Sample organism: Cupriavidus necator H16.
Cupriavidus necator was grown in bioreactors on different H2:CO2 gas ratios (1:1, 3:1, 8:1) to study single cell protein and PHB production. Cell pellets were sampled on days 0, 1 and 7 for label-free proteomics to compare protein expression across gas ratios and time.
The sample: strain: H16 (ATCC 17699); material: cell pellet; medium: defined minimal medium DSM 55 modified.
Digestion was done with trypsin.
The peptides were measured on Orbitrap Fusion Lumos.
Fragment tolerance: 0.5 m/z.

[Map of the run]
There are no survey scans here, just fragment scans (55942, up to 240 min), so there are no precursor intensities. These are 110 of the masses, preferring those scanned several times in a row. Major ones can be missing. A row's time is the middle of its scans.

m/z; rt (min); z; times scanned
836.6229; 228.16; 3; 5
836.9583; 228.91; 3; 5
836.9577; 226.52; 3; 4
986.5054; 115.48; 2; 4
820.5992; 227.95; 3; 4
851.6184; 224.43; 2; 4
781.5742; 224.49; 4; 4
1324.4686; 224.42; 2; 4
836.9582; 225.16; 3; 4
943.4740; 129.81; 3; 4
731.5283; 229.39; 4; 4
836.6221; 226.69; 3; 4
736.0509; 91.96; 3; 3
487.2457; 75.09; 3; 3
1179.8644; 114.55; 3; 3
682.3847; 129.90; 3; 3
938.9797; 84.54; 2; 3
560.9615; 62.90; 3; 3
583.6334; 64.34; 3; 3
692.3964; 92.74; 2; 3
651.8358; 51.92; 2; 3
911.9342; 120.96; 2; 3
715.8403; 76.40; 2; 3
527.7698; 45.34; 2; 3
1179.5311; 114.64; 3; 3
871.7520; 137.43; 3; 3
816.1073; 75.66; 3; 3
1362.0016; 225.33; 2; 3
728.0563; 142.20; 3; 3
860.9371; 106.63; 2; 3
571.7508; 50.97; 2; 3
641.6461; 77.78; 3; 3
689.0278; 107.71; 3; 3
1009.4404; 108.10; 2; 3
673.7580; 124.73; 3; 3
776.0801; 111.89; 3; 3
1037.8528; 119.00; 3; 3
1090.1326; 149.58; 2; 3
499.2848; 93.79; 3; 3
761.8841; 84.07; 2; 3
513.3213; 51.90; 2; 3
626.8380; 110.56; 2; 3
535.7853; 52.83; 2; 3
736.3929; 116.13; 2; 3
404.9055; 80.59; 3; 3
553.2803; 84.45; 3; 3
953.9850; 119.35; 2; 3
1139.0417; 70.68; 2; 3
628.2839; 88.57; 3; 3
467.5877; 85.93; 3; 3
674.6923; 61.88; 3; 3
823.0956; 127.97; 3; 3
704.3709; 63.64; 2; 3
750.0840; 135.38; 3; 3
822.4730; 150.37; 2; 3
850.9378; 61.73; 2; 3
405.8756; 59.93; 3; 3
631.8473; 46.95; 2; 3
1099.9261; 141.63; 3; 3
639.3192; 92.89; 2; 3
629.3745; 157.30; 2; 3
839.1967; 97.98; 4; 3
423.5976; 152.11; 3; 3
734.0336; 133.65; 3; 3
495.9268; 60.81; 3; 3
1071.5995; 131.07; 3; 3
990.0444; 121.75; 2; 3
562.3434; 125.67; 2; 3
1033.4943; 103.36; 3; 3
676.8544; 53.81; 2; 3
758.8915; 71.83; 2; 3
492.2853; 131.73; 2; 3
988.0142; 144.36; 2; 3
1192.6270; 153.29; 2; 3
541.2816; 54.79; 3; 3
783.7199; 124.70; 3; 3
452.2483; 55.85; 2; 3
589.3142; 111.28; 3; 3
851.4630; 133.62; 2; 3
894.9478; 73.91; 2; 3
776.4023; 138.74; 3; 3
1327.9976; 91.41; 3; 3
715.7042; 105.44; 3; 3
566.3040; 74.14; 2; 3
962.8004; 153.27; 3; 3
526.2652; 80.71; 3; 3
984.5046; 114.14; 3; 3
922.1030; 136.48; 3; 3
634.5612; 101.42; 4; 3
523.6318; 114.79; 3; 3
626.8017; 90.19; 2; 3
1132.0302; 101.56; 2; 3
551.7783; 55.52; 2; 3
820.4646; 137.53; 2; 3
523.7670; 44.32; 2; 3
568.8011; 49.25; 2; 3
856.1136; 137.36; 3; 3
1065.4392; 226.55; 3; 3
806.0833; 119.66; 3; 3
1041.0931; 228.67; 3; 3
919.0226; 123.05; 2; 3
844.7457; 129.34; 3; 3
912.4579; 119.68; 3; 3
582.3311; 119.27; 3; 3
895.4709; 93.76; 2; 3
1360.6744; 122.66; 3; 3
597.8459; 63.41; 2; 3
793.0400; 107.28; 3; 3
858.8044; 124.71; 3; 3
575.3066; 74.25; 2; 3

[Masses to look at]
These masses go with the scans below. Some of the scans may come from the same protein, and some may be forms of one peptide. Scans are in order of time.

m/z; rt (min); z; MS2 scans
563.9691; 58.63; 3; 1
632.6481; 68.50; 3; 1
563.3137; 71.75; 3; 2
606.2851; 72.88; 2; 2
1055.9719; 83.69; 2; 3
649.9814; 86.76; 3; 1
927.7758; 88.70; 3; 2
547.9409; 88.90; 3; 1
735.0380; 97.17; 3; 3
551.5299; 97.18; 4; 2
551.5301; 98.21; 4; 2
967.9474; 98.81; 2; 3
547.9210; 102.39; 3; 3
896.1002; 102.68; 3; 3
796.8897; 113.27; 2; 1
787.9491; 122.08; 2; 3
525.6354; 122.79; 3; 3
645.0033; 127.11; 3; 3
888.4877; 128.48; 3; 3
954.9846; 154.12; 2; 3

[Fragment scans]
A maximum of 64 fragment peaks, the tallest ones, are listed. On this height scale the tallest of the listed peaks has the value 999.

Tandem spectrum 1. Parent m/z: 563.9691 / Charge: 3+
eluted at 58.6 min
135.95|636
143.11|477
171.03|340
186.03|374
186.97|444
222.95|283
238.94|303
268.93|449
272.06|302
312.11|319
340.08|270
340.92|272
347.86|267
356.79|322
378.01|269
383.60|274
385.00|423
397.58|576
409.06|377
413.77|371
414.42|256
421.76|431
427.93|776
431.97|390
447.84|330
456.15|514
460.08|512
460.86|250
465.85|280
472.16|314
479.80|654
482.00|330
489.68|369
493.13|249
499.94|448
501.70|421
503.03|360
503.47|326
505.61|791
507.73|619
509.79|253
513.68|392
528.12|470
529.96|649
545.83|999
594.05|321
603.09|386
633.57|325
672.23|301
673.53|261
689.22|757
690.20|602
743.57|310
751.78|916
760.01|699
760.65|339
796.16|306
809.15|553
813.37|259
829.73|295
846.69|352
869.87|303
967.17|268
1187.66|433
Best candidate: VAFGKPVSSQGVTQER (confidence 99%)
From: Acyl-CoA dehydrogenase (H16_A1091, Q0KCN9)
Peak labels:
143.11	a2
171.03	b2
431.97	y3
503.47	b5
529.96	b11^2
545.83	y10^2
689.22	y6
760.65	y14^2
796.16	y15^2
1187.66	y11

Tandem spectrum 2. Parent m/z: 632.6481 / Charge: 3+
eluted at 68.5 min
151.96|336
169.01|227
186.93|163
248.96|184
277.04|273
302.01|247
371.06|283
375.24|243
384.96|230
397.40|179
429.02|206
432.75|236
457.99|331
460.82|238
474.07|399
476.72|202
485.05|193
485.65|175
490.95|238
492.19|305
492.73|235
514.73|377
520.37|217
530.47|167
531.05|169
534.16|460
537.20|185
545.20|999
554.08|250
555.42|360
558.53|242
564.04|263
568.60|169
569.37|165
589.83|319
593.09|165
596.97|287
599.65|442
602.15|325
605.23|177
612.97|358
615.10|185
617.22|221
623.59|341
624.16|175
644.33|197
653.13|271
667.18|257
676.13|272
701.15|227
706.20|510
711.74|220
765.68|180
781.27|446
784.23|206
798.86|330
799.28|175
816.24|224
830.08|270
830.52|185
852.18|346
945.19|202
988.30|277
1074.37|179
Best candidate: GPM(+15.99)LAHKAEDEGVAVAER (confidence 99%)
From: Dihydrolipoyl dehydrogenase (odhL, P52992)
Peak labels:
302.01	b3
375.24	y3
474.07	y4
534.16	b10^2
545.20	y5
605.23	b6-H2O
644.33	y6
676.13	b13^2
701.15	y7
706.20	y13^2
711.74	b14^2
945.19	y9
1074.37	y10

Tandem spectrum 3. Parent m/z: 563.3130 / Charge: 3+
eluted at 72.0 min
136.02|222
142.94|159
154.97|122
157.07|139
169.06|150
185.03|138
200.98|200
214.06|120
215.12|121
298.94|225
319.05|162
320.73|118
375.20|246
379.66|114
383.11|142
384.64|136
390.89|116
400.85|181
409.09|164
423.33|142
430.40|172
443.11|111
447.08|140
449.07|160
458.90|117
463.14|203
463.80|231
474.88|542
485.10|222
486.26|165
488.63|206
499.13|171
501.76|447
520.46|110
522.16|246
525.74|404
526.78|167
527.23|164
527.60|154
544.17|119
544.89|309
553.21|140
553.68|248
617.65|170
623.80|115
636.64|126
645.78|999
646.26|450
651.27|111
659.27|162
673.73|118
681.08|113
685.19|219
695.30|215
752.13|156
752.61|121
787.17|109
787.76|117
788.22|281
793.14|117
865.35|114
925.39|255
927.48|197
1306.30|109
Best candidate: LANVGKEFGSVTGRPR (confidence 99%)
From: Adenylosuccinate synthetase (purA, A0A1K0JQT4)
Peak labels:
157.07	a2 or y1-H2O
185.03	b2
298.94	b3
430.40	b8^2
458.90	b9^2
485.10	y4
488.63	y9^2
525.74	y15^3
553.21	y10^2
617.65	y11^2
645.78	y12^2
685.19	y6
695.30	y13^2 or b7-NH3
752.13	y14^2
788.22	y15^2

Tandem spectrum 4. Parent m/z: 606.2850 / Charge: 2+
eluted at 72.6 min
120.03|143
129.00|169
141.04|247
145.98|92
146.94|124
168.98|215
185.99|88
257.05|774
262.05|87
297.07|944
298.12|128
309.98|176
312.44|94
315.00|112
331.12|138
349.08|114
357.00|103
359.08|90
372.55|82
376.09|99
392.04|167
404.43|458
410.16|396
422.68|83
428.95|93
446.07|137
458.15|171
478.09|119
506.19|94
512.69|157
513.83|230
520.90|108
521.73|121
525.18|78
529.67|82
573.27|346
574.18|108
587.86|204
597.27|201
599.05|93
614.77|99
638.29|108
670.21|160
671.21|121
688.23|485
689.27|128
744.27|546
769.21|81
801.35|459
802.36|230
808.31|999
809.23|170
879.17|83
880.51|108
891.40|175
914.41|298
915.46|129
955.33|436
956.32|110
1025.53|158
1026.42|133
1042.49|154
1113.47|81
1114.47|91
Best candidate: AGQFPFM(+15.99)ANGR (confidence 85%); or anything else (confidence 15%)
From: Dihydrolipoyl dehydrogenase (odhL, P52992)
Peak labels:
120.03	imm. F
129.00	b2
257.05	b3
376.09	a4
597.27	p-H2O^2
808.31	y7
809.23	y7+i
955.33	y8
956.32	y8+i

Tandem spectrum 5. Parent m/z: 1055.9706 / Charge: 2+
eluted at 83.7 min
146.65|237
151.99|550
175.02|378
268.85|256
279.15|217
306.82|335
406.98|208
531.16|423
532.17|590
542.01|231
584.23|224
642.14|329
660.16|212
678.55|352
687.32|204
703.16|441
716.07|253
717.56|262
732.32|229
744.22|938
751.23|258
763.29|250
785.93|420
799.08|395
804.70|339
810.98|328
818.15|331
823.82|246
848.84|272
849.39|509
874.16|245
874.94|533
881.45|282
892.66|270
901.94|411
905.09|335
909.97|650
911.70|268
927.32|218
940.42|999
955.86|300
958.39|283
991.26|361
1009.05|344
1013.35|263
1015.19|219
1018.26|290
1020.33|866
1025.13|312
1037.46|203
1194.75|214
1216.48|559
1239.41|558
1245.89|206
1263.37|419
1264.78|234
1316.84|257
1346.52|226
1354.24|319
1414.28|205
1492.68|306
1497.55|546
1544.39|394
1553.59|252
Best candidate: GTYLDM(+15.99)ANSSDPVGGVGPSDR (confidence 90%)
From: OmpW family protein (ompW2, Q0K538)
Peak labels:
175.02	y1
406.98	a4
531.16	y5
532.17	b5-H2O
687.32	y7
744.22	y8
940.42	y10
1037.46	y11-H2O

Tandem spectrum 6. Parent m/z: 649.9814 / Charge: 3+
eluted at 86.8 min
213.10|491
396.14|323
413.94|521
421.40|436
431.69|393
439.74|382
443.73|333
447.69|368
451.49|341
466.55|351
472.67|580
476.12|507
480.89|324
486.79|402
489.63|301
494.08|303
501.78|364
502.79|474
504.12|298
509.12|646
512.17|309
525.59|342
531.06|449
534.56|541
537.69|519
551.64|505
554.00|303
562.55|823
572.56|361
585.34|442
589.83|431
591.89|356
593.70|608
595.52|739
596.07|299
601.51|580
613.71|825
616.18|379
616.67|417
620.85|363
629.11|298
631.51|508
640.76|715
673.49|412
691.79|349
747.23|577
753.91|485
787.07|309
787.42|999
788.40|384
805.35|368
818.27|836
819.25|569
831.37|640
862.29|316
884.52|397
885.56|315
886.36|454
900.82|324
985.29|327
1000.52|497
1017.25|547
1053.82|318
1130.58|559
Best candidate: EYLRENPDIADEIENK (confidence 99%)
From: Protein RecA (recA, Q0KE78)
Peak labels:
466.55	y8^2
509.12	b8^2
572.56	y10^2
601.51	b10^2
629.11	y11^2
747.23	y6
805.35	b6
818.27	y7
819.25	y7+i
1017.25	b8
1130.58	b9

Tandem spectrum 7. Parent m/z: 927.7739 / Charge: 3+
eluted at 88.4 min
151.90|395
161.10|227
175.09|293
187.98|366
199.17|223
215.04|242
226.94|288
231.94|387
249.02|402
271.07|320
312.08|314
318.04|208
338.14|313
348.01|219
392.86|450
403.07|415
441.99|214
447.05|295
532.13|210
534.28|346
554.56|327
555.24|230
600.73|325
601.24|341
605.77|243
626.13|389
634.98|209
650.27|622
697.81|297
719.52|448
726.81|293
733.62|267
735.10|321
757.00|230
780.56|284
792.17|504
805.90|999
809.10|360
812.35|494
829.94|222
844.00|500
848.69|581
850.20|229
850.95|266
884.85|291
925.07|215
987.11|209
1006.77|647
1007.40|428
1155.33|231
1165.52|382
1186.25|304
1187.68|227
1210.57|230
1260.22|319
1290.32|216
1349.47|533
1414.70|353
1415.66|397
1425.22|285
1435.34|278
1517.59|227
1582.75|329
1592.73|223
Best candidate: not identified

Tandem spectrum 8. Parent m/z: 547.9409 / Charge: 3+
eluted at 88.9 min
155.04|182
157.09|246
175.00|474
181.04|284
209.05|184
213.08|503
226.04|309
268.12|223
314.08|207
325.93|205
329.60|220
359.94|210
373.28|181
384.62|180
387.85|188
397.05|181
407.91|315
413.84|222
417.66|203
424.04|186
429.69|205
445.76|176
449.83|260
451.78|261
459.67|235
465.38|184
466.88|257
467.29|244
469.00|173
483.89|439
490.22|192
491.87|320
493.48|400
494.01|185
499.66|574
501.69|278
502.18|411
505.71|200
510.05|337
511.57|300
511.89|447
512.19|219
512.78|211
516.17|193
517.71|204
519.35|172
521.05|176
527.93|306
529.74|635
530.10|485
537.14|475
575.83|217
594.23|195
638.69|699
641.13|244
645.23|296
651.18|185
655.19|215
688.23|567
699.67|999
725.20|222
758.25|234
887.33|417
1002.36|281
Best candidate: ENPDIADEIENKVR (confidence 99%)
From: Protein RecA (recA, Q0KE78)
Peak labels:
157.09	y1-H2O
175.00	y1
226.04	b2-H2O
490.22	b9-H2O^2
499.66	b9^2
502.18	y8^2
516.17	y4
537.14	y9^2
594.23	y10^2
645.23	y5
651.18	y11^2
699.67	y12^2
758.25	y6
887.33	y7
1002.36	y8

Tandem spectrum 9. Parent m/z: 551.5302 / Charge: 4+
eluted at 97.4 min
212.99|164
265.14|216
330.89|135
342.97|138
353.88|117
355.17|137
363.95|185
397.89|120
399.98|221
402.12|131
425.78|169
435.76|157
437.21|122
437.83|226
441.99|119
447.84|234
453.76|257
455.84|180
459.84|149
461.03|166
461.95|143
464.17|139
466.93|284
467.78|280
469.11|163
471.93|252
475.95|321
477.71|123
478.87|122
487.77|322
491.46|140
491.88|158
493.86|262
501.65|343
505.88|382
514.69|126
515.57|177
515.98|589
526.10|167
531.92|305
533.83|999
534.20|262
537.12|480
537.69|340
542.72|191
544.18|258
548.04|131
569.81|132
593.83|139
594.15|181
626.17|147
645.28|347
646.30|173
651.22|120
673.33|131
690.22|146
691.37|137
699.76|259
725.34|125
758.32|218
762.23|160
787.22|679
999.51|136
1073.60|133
Relative to scan 6, this peptide measures about 255.17 Da heavier. Shifted by that mass, divided by the ion's charge: that scan's y7 to 1073.60 (y9 here), y8^2 to 593.83 (y10^2 here), y10^2 to 699.76 (y12^2 here).
Best candidate: EYLRENPDIADEIENKVR (confidence 99%)
From: Protein RecA (recA, Q0KE78)
Peak labels:
402.12	y3
501.65	y8^2
515.98	y4
537.12	y9^2
544.18	b4-H2O
548.04	y14^3
593.83	y10^2
645.28	y5
646.30	y5+i
651.22	y11^2
699.76	y12^2
758.32	y6
787.22	b6-H2O
1073.60	y9

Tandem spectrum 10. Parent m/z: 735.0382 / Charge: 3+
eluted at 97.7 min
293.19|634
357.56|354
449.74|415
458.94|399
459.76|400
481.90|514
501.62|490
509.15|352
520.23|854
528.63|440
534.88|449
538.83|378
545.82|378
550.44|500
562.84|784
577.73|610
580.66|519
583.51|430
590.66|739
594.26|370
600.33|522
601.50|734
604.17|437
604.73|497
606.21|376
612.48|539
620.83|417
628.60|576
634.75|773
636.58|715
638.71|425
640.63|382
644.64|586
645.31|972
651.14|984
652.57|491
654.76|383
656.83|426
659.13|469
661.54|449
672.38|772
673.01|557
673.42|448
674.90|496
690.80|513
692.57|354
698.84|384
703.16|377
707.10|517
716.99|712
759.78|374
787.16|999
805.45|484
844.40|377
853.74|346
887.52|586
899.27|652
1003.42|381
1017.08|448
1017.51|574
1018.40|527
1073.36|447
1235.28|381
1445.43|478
Compared with scan 6, this peptide measures about 255.17 Da heavier. Shared peaks include that scan's b6, b8 and b10^2.
Best candidate: EYLRENPDIADEIENKVR (confidence 99%)
From: Protein RecA (recA, Q0KE78)
Peak labels:
293.19	b2
600.33	y15^3
601.50	b10^2
645.31	y5
659.13	b11^2
805.45	b6
844.40	b14^2
887.52	y7
1017.51	b8

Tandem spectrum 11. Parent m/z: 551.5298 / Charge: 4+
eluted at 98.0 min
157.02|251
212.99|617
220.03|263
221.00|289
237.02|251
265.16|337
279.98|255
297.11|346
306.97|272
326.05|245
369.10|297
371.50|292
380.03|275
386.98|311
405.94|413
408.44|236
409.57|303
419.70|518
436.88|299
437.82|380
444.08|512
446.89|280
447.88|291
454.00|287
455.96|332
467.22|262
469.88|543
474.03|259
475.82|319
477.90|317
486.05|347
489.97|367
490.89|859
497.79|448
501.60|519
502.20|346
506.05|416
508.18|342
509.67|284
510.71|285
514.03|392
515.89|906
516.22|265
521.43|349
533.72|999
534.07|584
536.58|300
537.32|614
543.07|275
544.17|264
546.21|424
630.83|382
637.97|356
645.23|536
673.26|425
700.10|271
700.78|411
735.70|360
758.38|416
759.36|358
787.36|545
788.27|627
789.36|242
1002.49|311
Same precursor as scan 9. The peaks in common include that scan's y4, y5, y6, y9^2 and y12^2.
Best candidate: EYLRENPDIADEIENKVR (confidence 99%)
From: Protein RecA (recA, Q0KE78)
Peak labels:
157.02	y1-H2O
405.94	b3
516.22	y4
537.32	y9^2
645.23	y5
700.10	y12^2
758.38	y6
1002.49	y8

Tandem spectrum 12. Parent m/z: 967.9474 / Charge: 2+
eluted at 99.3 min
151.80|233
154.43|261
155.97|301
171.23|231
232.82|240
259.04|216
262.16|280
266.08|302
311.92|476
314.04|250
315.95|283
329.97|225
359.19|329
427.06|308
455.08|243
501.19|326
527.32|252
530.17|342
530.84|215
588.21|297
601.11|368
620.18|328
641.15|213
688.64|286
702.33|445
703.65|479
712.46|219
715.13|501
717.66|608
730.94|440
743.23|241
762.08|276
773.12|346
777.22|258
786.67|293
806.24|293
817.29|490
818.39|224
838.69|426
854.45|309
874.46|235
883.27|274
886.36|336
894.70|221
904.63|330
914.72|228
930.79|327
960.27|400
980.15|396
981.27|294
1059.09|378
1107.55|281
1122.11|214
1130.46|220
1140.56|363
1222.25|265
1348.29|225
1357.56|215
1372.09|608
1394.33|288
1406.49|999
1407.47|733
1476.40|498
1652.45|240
Best candidate: VGAGPFPSELYDNDNPSR (confidence 99%)
From: Adenylosuccinate synthetase (purA, A0A1K0JQT4)
Peak labels:
262.16	y2
359.19	y3
455.08	y4-H2O
588.21	y5
702.33	y6
703.65	y12^2
777.22	y13^2
817.29	y7
818.39	y7+i
854.45	y15^2
980.15	y8
981.27	y8+i
1222.25	y10
1406.49	y12
1407.47	y12+i

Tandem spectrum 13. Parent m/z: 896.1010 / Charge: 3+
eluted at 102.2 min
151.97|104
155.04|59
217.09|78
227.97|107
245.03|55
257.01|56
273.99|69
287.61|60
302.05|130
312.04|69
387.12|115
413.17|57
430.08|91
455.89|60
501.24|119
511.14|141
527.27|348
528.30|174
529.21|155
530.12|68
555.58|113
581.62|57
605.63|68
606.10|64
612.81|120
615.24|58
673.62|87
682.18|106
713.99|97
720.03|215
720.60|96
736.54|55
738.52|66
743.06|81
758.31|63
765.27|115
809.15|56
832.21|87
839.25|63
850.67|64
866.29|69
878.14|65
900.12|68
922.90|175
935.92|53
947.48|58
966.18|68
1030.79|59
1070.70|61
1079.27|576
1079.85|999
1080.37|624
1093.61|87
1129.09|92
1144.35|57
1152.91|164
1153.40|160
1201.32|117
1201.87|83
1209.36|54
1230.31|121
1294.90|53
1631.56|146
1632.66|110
Best candidate: VGAGPFPSELYDNDNPSRQDPVGVR (confidence 99%)
From: Adenylosuccinate synthetase (purA, A0A1K0JQT4)
Peak labels:
227.97	b3
273.99	y2
413.17	y4-NH3
430.08	y4
501.24	a6
511.14	b6-H2O
527.27	y5
612.81	y11^2
720.03	y19^3
866.29	y15^2
922.90	y16^2
1030.79	y18^2
1079.85	y19^2
1080.37	b20^2
1093.61	y10-NH3
1129.09	b21^2
1152.91	y20^2
1201.32	y21^2
1230.31	y22^2

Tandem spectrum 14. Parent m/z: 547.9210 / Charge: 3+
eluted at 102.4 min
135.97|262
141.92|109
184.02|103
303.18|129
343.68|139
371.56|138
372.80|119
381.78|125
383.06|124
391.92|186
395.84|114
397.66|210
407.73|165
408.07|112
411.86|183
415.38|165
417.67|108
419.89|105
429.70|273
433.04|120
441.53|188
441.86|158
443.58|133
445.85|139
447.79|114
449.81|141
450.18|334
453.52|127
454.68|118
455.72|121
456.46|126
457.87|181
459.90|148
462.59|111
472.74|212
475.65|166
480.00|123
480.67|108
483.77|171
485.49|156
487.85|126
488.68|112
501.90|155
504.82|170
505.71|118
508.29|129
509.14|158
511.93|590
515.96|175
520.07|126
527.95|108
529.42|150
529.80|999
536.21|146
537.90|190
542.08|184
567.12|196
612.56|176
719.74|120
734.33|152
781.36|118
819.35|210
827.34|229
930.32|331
Best candidate: HM(+15.99)PGGAFTDYVFGAR (confidence 98%)
From: 2-Polyprenylphenol hydroxylase (H16_A3024, Q0K7C2)
Peak labels:
135.97	imm. Y
303.18	y3
408.07	b8^2
450.18	y4
542.08	p-H2O^3
567.12	b6
734.33	b14^2
827.34	y7
930.32	b9

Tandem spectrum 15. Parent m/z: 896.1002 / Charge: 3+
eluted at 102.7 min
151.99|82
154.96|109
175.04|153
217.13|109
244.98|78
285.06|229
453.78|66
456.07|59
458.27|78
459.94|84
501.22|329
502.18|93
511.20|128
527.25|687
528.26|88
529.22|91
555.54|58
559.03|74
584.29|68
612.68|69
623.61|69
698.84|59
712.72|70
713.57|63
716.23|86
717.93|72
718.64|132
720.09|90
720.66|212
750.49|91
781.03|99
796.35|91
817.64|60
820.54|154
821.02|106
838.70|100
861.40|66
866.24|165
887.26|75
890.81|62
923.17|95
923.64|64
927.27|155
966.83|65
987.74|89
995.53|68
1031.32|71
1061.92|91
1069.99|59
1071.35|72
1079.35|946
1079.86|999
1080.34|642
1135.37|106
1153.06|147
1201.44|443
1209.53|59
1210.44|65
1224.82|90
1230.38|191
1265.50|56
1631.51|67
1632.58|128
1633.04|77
Same precursor as scan 13. Shared peaks include scan 13's y11^2, y15^2, y16^2, y19^2, y19^3, y20^2, y21^2 and y22^2.
Best candidate: VGAGPFPSELYDNDNPSRQDPVGVR (confidence 99%)
From: Adenylosuccinate synthetase (purA, A0A1K0JQT4)
Peak labels:
175.04	y1
285.06	b4
501.22	a6
511.20	b6-H2O
527.25	y5
528.26	y5+i
529.22	b6
612.68	y11^2
720.09	y19^3
820.54	y22^3
866.24	y15^2
923.17	y16^2
987.74	y17^2
995.53	y9-H2O
1031.32	y18^2
1079.86	y19^2
1153.06	y20^2
1201.44	y21^2
1224.82	y11
1230.38	y22^2
1265.50	y23^2

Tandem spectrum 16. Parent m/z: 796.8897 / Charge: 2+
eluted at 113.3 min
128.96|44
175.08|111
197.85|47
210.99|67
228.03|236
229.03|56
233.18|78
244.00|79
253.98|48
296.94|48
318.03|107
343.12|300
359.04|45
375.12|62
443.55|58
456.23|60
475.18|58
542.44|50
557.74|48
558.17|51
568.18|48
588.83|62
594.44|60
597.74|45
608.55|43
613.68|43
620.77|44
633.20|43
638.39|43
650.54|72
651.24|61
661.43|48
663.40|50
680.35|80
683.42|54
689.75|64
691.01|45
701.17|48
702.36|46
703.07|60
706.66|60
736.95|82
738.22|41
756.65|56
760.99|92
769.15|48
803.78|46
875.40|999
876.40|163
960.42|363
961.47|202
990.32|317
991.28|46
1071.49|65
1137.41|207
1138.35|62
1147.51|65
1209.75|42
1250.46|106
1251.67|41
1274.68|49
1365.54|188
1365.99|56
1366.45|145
Best candidate: VQDLFDPQQFAER (confidence 99%)
From: Adenylosuccinate synthetase (purA, A0A1K0JQT4)
Peak labels:
175.08	y1
210.99	b2-NH3
228.03	b2
343.12	b3
375.12	y3
456.23	b4
633.20	y5-NH3
683.42	y11^2
701.17	b6-NH3
875.40	y7
876.40	y7+i
990.32	y8
991.28	y8+i
1071.49	b9
1137.41	y9
1138.35	y9+i
1250.46	y10
1365.54	y11

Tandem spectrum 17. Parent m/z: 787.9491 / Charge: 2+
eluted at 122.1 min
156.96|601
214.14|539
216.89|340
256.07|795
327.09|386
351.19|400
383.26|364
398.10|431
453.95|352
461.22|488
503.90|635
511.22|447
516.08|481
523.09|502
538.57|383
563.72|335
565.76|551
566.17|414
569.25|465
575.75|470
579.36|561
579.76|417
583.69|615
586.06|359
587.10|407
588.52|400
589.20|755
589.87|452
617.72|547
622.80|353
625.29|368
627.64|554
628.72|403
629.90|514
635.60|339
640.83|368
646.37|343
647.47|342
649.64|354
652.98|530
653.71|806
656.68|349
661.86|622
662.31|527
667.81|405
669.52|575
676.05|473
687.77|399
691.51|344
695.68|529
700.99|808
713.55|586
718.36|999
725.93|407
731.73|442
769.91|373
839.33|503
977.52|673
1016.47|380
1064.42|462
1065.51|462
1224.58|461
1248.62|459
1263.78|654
Best candidate: ALAAALSQIEKQFGK (confidence 99%)
From: Protein RecA (recA, Q0KE78)
Peak labels:
156.96	a2
256.07	b3
327.09	b4
351.19	y3
398.10	b5
461.22	y4-H2O
511.22	b6
589.20	y5-H2O or y10^2
839.33	b9
977.52	y8
1064.42	y9
1224.58	b12
1248.62	y11

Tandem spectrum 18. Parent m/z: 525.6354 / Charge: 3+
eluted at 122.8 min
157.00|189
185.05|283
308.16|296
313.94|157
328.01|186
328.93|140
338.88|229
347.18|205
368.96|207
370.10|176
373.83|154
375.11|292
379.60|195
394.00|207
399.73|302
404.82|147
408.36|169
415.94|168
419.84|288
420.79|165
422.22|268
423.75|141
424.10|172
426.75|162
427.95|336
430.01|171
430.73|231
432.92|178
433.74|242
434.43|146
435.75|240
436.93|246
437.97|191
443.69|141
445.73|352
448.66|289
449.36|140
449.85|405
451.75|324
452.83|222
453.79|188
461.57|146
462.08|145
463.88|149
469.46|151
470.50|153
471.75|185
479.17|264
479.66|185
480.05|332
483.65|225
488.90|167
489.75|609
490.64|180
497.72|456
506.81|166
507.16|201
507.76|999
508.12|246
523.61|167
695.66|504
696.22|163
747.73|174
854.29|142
Best candidate: ALAAALSQIEKQFGK (confidence 80%); or anything else (confidence 20%)
From: Protein RecA (recA, Q0KE78), if the peptide is right
Peak labels:
185.05	b2
479.17	y4
489.75	y8^2
695.66	y13^2

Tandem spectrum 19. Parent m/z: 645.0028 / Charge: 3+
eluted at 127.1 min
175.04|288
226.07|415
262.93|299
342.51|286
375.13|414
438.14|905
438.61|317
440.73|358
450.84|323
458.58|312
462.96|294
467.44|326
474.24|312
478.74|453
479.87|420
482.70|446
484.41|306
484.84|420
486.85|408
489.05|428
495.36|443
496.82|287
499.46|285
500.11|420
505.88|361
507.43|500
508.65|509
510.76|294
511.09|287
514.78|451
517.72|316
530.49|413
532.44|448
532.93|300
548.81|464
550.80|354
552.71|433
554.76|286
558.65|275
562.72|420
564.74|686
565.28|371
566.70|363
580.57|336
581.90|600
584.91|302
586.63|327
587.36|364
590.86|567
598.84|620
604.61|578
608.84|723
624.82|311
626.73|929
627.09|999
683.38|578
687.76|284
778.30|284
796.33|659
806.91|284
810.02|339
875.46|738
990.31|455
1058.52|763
Relative to scan 16, this peptide measures about 340.22 Da heavier. The peaks in common include scan 16's y1, y3, y7 and y8. Moved by the same mass: scan 16's b4 to 796.33 (b7 here).
Best candidate: ALRVQDLFDPQQFAER (confidence 99%)
From: Adenylosuccinate synthetase (purA, A0A1K0JQT4)
Peak labels:
175.04	y1
342.51	b6^2
375.13	y3
683.38	b6 or y11^2
778.30	y6
796.33	b7
806.91	b14-NH3^2 or b14-H2O^2
875.46	y7
990.31	y8
1058.52	b9

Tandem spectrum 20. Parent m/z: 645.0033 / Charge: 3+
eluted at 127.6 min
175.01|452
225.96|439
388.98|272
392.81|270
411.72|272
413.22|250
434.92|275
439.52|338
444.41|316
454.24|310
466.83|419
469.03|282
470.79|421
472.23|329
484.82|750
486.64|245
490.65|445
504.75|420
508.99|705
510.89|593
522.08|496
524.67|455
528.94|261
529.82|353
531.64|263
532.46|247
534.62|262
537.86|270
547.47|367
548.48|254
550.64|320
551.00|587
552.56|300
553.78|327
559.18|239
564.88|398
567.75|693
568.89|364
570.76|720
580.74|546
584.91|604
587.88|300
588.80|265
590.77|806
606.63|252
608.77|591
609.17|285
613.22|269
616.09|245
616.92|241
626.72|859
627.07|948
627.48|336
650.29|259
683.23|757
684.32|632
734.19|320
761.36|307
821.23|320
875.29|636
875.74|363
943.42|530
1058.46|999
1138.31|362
Same precursor as scan 19. Shared peaks include that scan's b9, y1 and y7.
Best candidate: ALRVQDLFDPQQFAER (confidence 90%)
From: Adenylosuccinate synthetase (purA, A0A1K0JQT4)
Peak labels:
175.01	y1
472.23	b8^2
486.64	y8-H2O^2
522.08	y4
529.82	b9^2
650.29	y5
683.23	b6 or y11^2
875.29	y7
943.42	b8
1058.46	b9

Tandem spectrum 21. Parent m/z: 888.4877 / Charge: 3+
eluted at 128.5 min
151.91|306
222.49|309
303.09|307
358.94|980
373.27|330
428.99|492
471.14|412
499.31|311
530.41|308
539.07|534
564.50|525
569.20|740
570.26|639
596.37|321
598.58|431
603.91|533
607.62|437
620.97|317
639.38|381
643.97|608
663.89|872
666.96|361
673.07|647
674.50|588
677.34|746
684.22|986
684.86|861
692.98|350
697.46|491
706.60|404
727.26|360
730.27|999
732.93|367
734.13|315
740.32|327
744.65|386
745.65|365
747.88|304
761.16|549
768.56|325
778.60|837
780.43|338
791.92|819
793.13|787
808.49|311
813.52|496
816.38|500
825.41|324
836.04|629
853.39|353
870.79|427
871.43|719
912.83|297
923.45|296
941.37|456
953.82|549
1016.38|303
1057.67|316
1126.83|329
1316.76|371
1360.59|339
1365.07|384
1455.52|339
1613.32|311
Best candidate: LIVSVGRVPNTDNLGLDAVGLAADQR (confidence 90%)
From: Dihydrolipoyl dehydrogenase (odhL, P52992)
Peak labels:
303.09	y2
569.20	b6
673.07	y6
706.60	y14^2
730.27	y7
740.32	b14^2
768.56	b15^2
825.41	b16^2

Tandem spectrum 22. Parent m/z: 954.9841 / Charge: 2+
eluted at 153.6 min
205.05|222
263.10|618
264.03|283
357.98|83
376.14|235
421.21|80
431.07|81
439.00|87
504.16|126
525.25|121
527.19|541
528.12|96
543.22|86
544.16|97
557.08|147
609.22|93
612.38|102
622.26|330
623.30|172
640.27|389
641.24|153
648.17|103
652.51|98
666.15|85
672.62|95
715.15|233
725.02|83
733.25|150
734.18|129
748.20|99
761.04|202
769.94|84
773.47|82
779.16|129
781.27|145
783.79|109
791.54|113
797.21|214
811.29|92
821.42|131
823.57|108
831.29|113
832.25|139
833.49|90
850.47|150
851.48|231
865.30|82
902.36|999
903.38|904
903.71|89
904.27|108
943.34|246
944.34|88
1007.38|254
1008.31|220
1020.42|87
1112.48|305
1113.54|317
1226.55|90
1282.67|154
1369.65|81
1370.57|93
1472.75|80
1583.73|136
Best candidate: M(+15.99)GSM(+15.99)TSGLPLPPGFKLPF (confidence 99%)
From: Nucleoid-associated protein E6A55_12250 (E6A55_12250, A0AAE6DGS0)
Peak labels:
205.05	b2
263.10	y2
376.14	y3
439.00	b4
504.16	y4
609.22	b6-H2O
666.15	b7-H2O
779.16	b8-H2O
797.21	b8
902.36	y8
1007.38	b10
1112.48	y10
1282.67	y12
1369.65	y13

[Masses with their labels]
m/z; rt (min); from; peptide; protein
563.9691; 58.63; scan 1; VAFGKPVSSQGVTQER; Acyl-CoA dehydrogenase (Q0KCN9)
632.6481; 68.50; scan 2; GPM(+15.99)LAHKAEDEGVAVAER; odhL
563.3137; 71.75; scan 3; LANVGKEFGSVTGRPR; purA
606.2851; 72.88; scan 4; AGQFPFM(+15.99)ANGR; odhL
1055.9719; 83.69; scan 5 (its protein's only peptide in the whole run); GTYLDM(+15.99)ANSSDPVGGVGPSDR; ompW2 (rests on one peptide)
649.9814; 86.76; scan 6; EYLRENPDIADEIENK; recA
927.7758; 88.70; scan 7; unassigned; -
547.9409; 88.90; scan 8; ENPDIADEIENKVR; recA
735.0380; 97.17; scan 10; EYLRENPDIADEIENKVR; recA
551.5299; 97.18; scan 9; EYLRENPDIADEIENKVR; recA
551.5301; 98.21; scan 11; EYLRENPDIADEIENKVR; recA
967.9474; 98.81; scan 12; VGAGPFPSELYDNDNPSR; purA
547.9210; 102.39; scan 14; HM(+15.99)PGGAFTDYVFGAR; 2-Polyprenylphenol hydroxylase (Q0K7C2)
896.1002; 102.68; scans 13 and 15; VGAGPFPSELYDNDNPSRQDPVGVR; purA
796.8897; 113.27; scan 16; VQDLFDPQQFAER; purA
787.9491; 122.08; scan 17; ALAAALSQIEKQFGK; recA
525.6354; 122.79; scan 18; ALAAALSQIEKQFGK (uncertain); recA, if the peptide is right
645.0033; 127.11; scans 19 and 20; ALRVQDLFDPQQFAER; purA
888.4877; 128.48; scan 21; LIVSVGRVPNTDNLGLDAVGLAADQR; odhL
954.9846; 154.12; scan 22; M(+15.99)GSM(+15.99)TSGLPLPPGFKLPF; Nucleoid-associated protein E6A55_12250 (A0AAE6DGS0)

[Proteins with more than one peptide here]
- Scans 2, 4 and 21: 3 peptides of Dihydrolipoyl dehydrogenase (odhL, P52992). These scans cover residues 275-300, 325-342 and 384-394 of its 474 residues.
- Scans 3, 12, 13, 15, 16, 19 and 20: 5 peptides of Adenylosuccinate synthetase (purA, A0A1K0JQT4). These scans cover residues 153-168 and 281-321 of its 446 residues.
- Scans 6, 8, 9, 10, 11 and 17: 4 peptides of Protein RecA (recA, Q0KE78). These scans cover residues 17-31 and 316-333 of its 354 residues. Scan 18 may belong here too.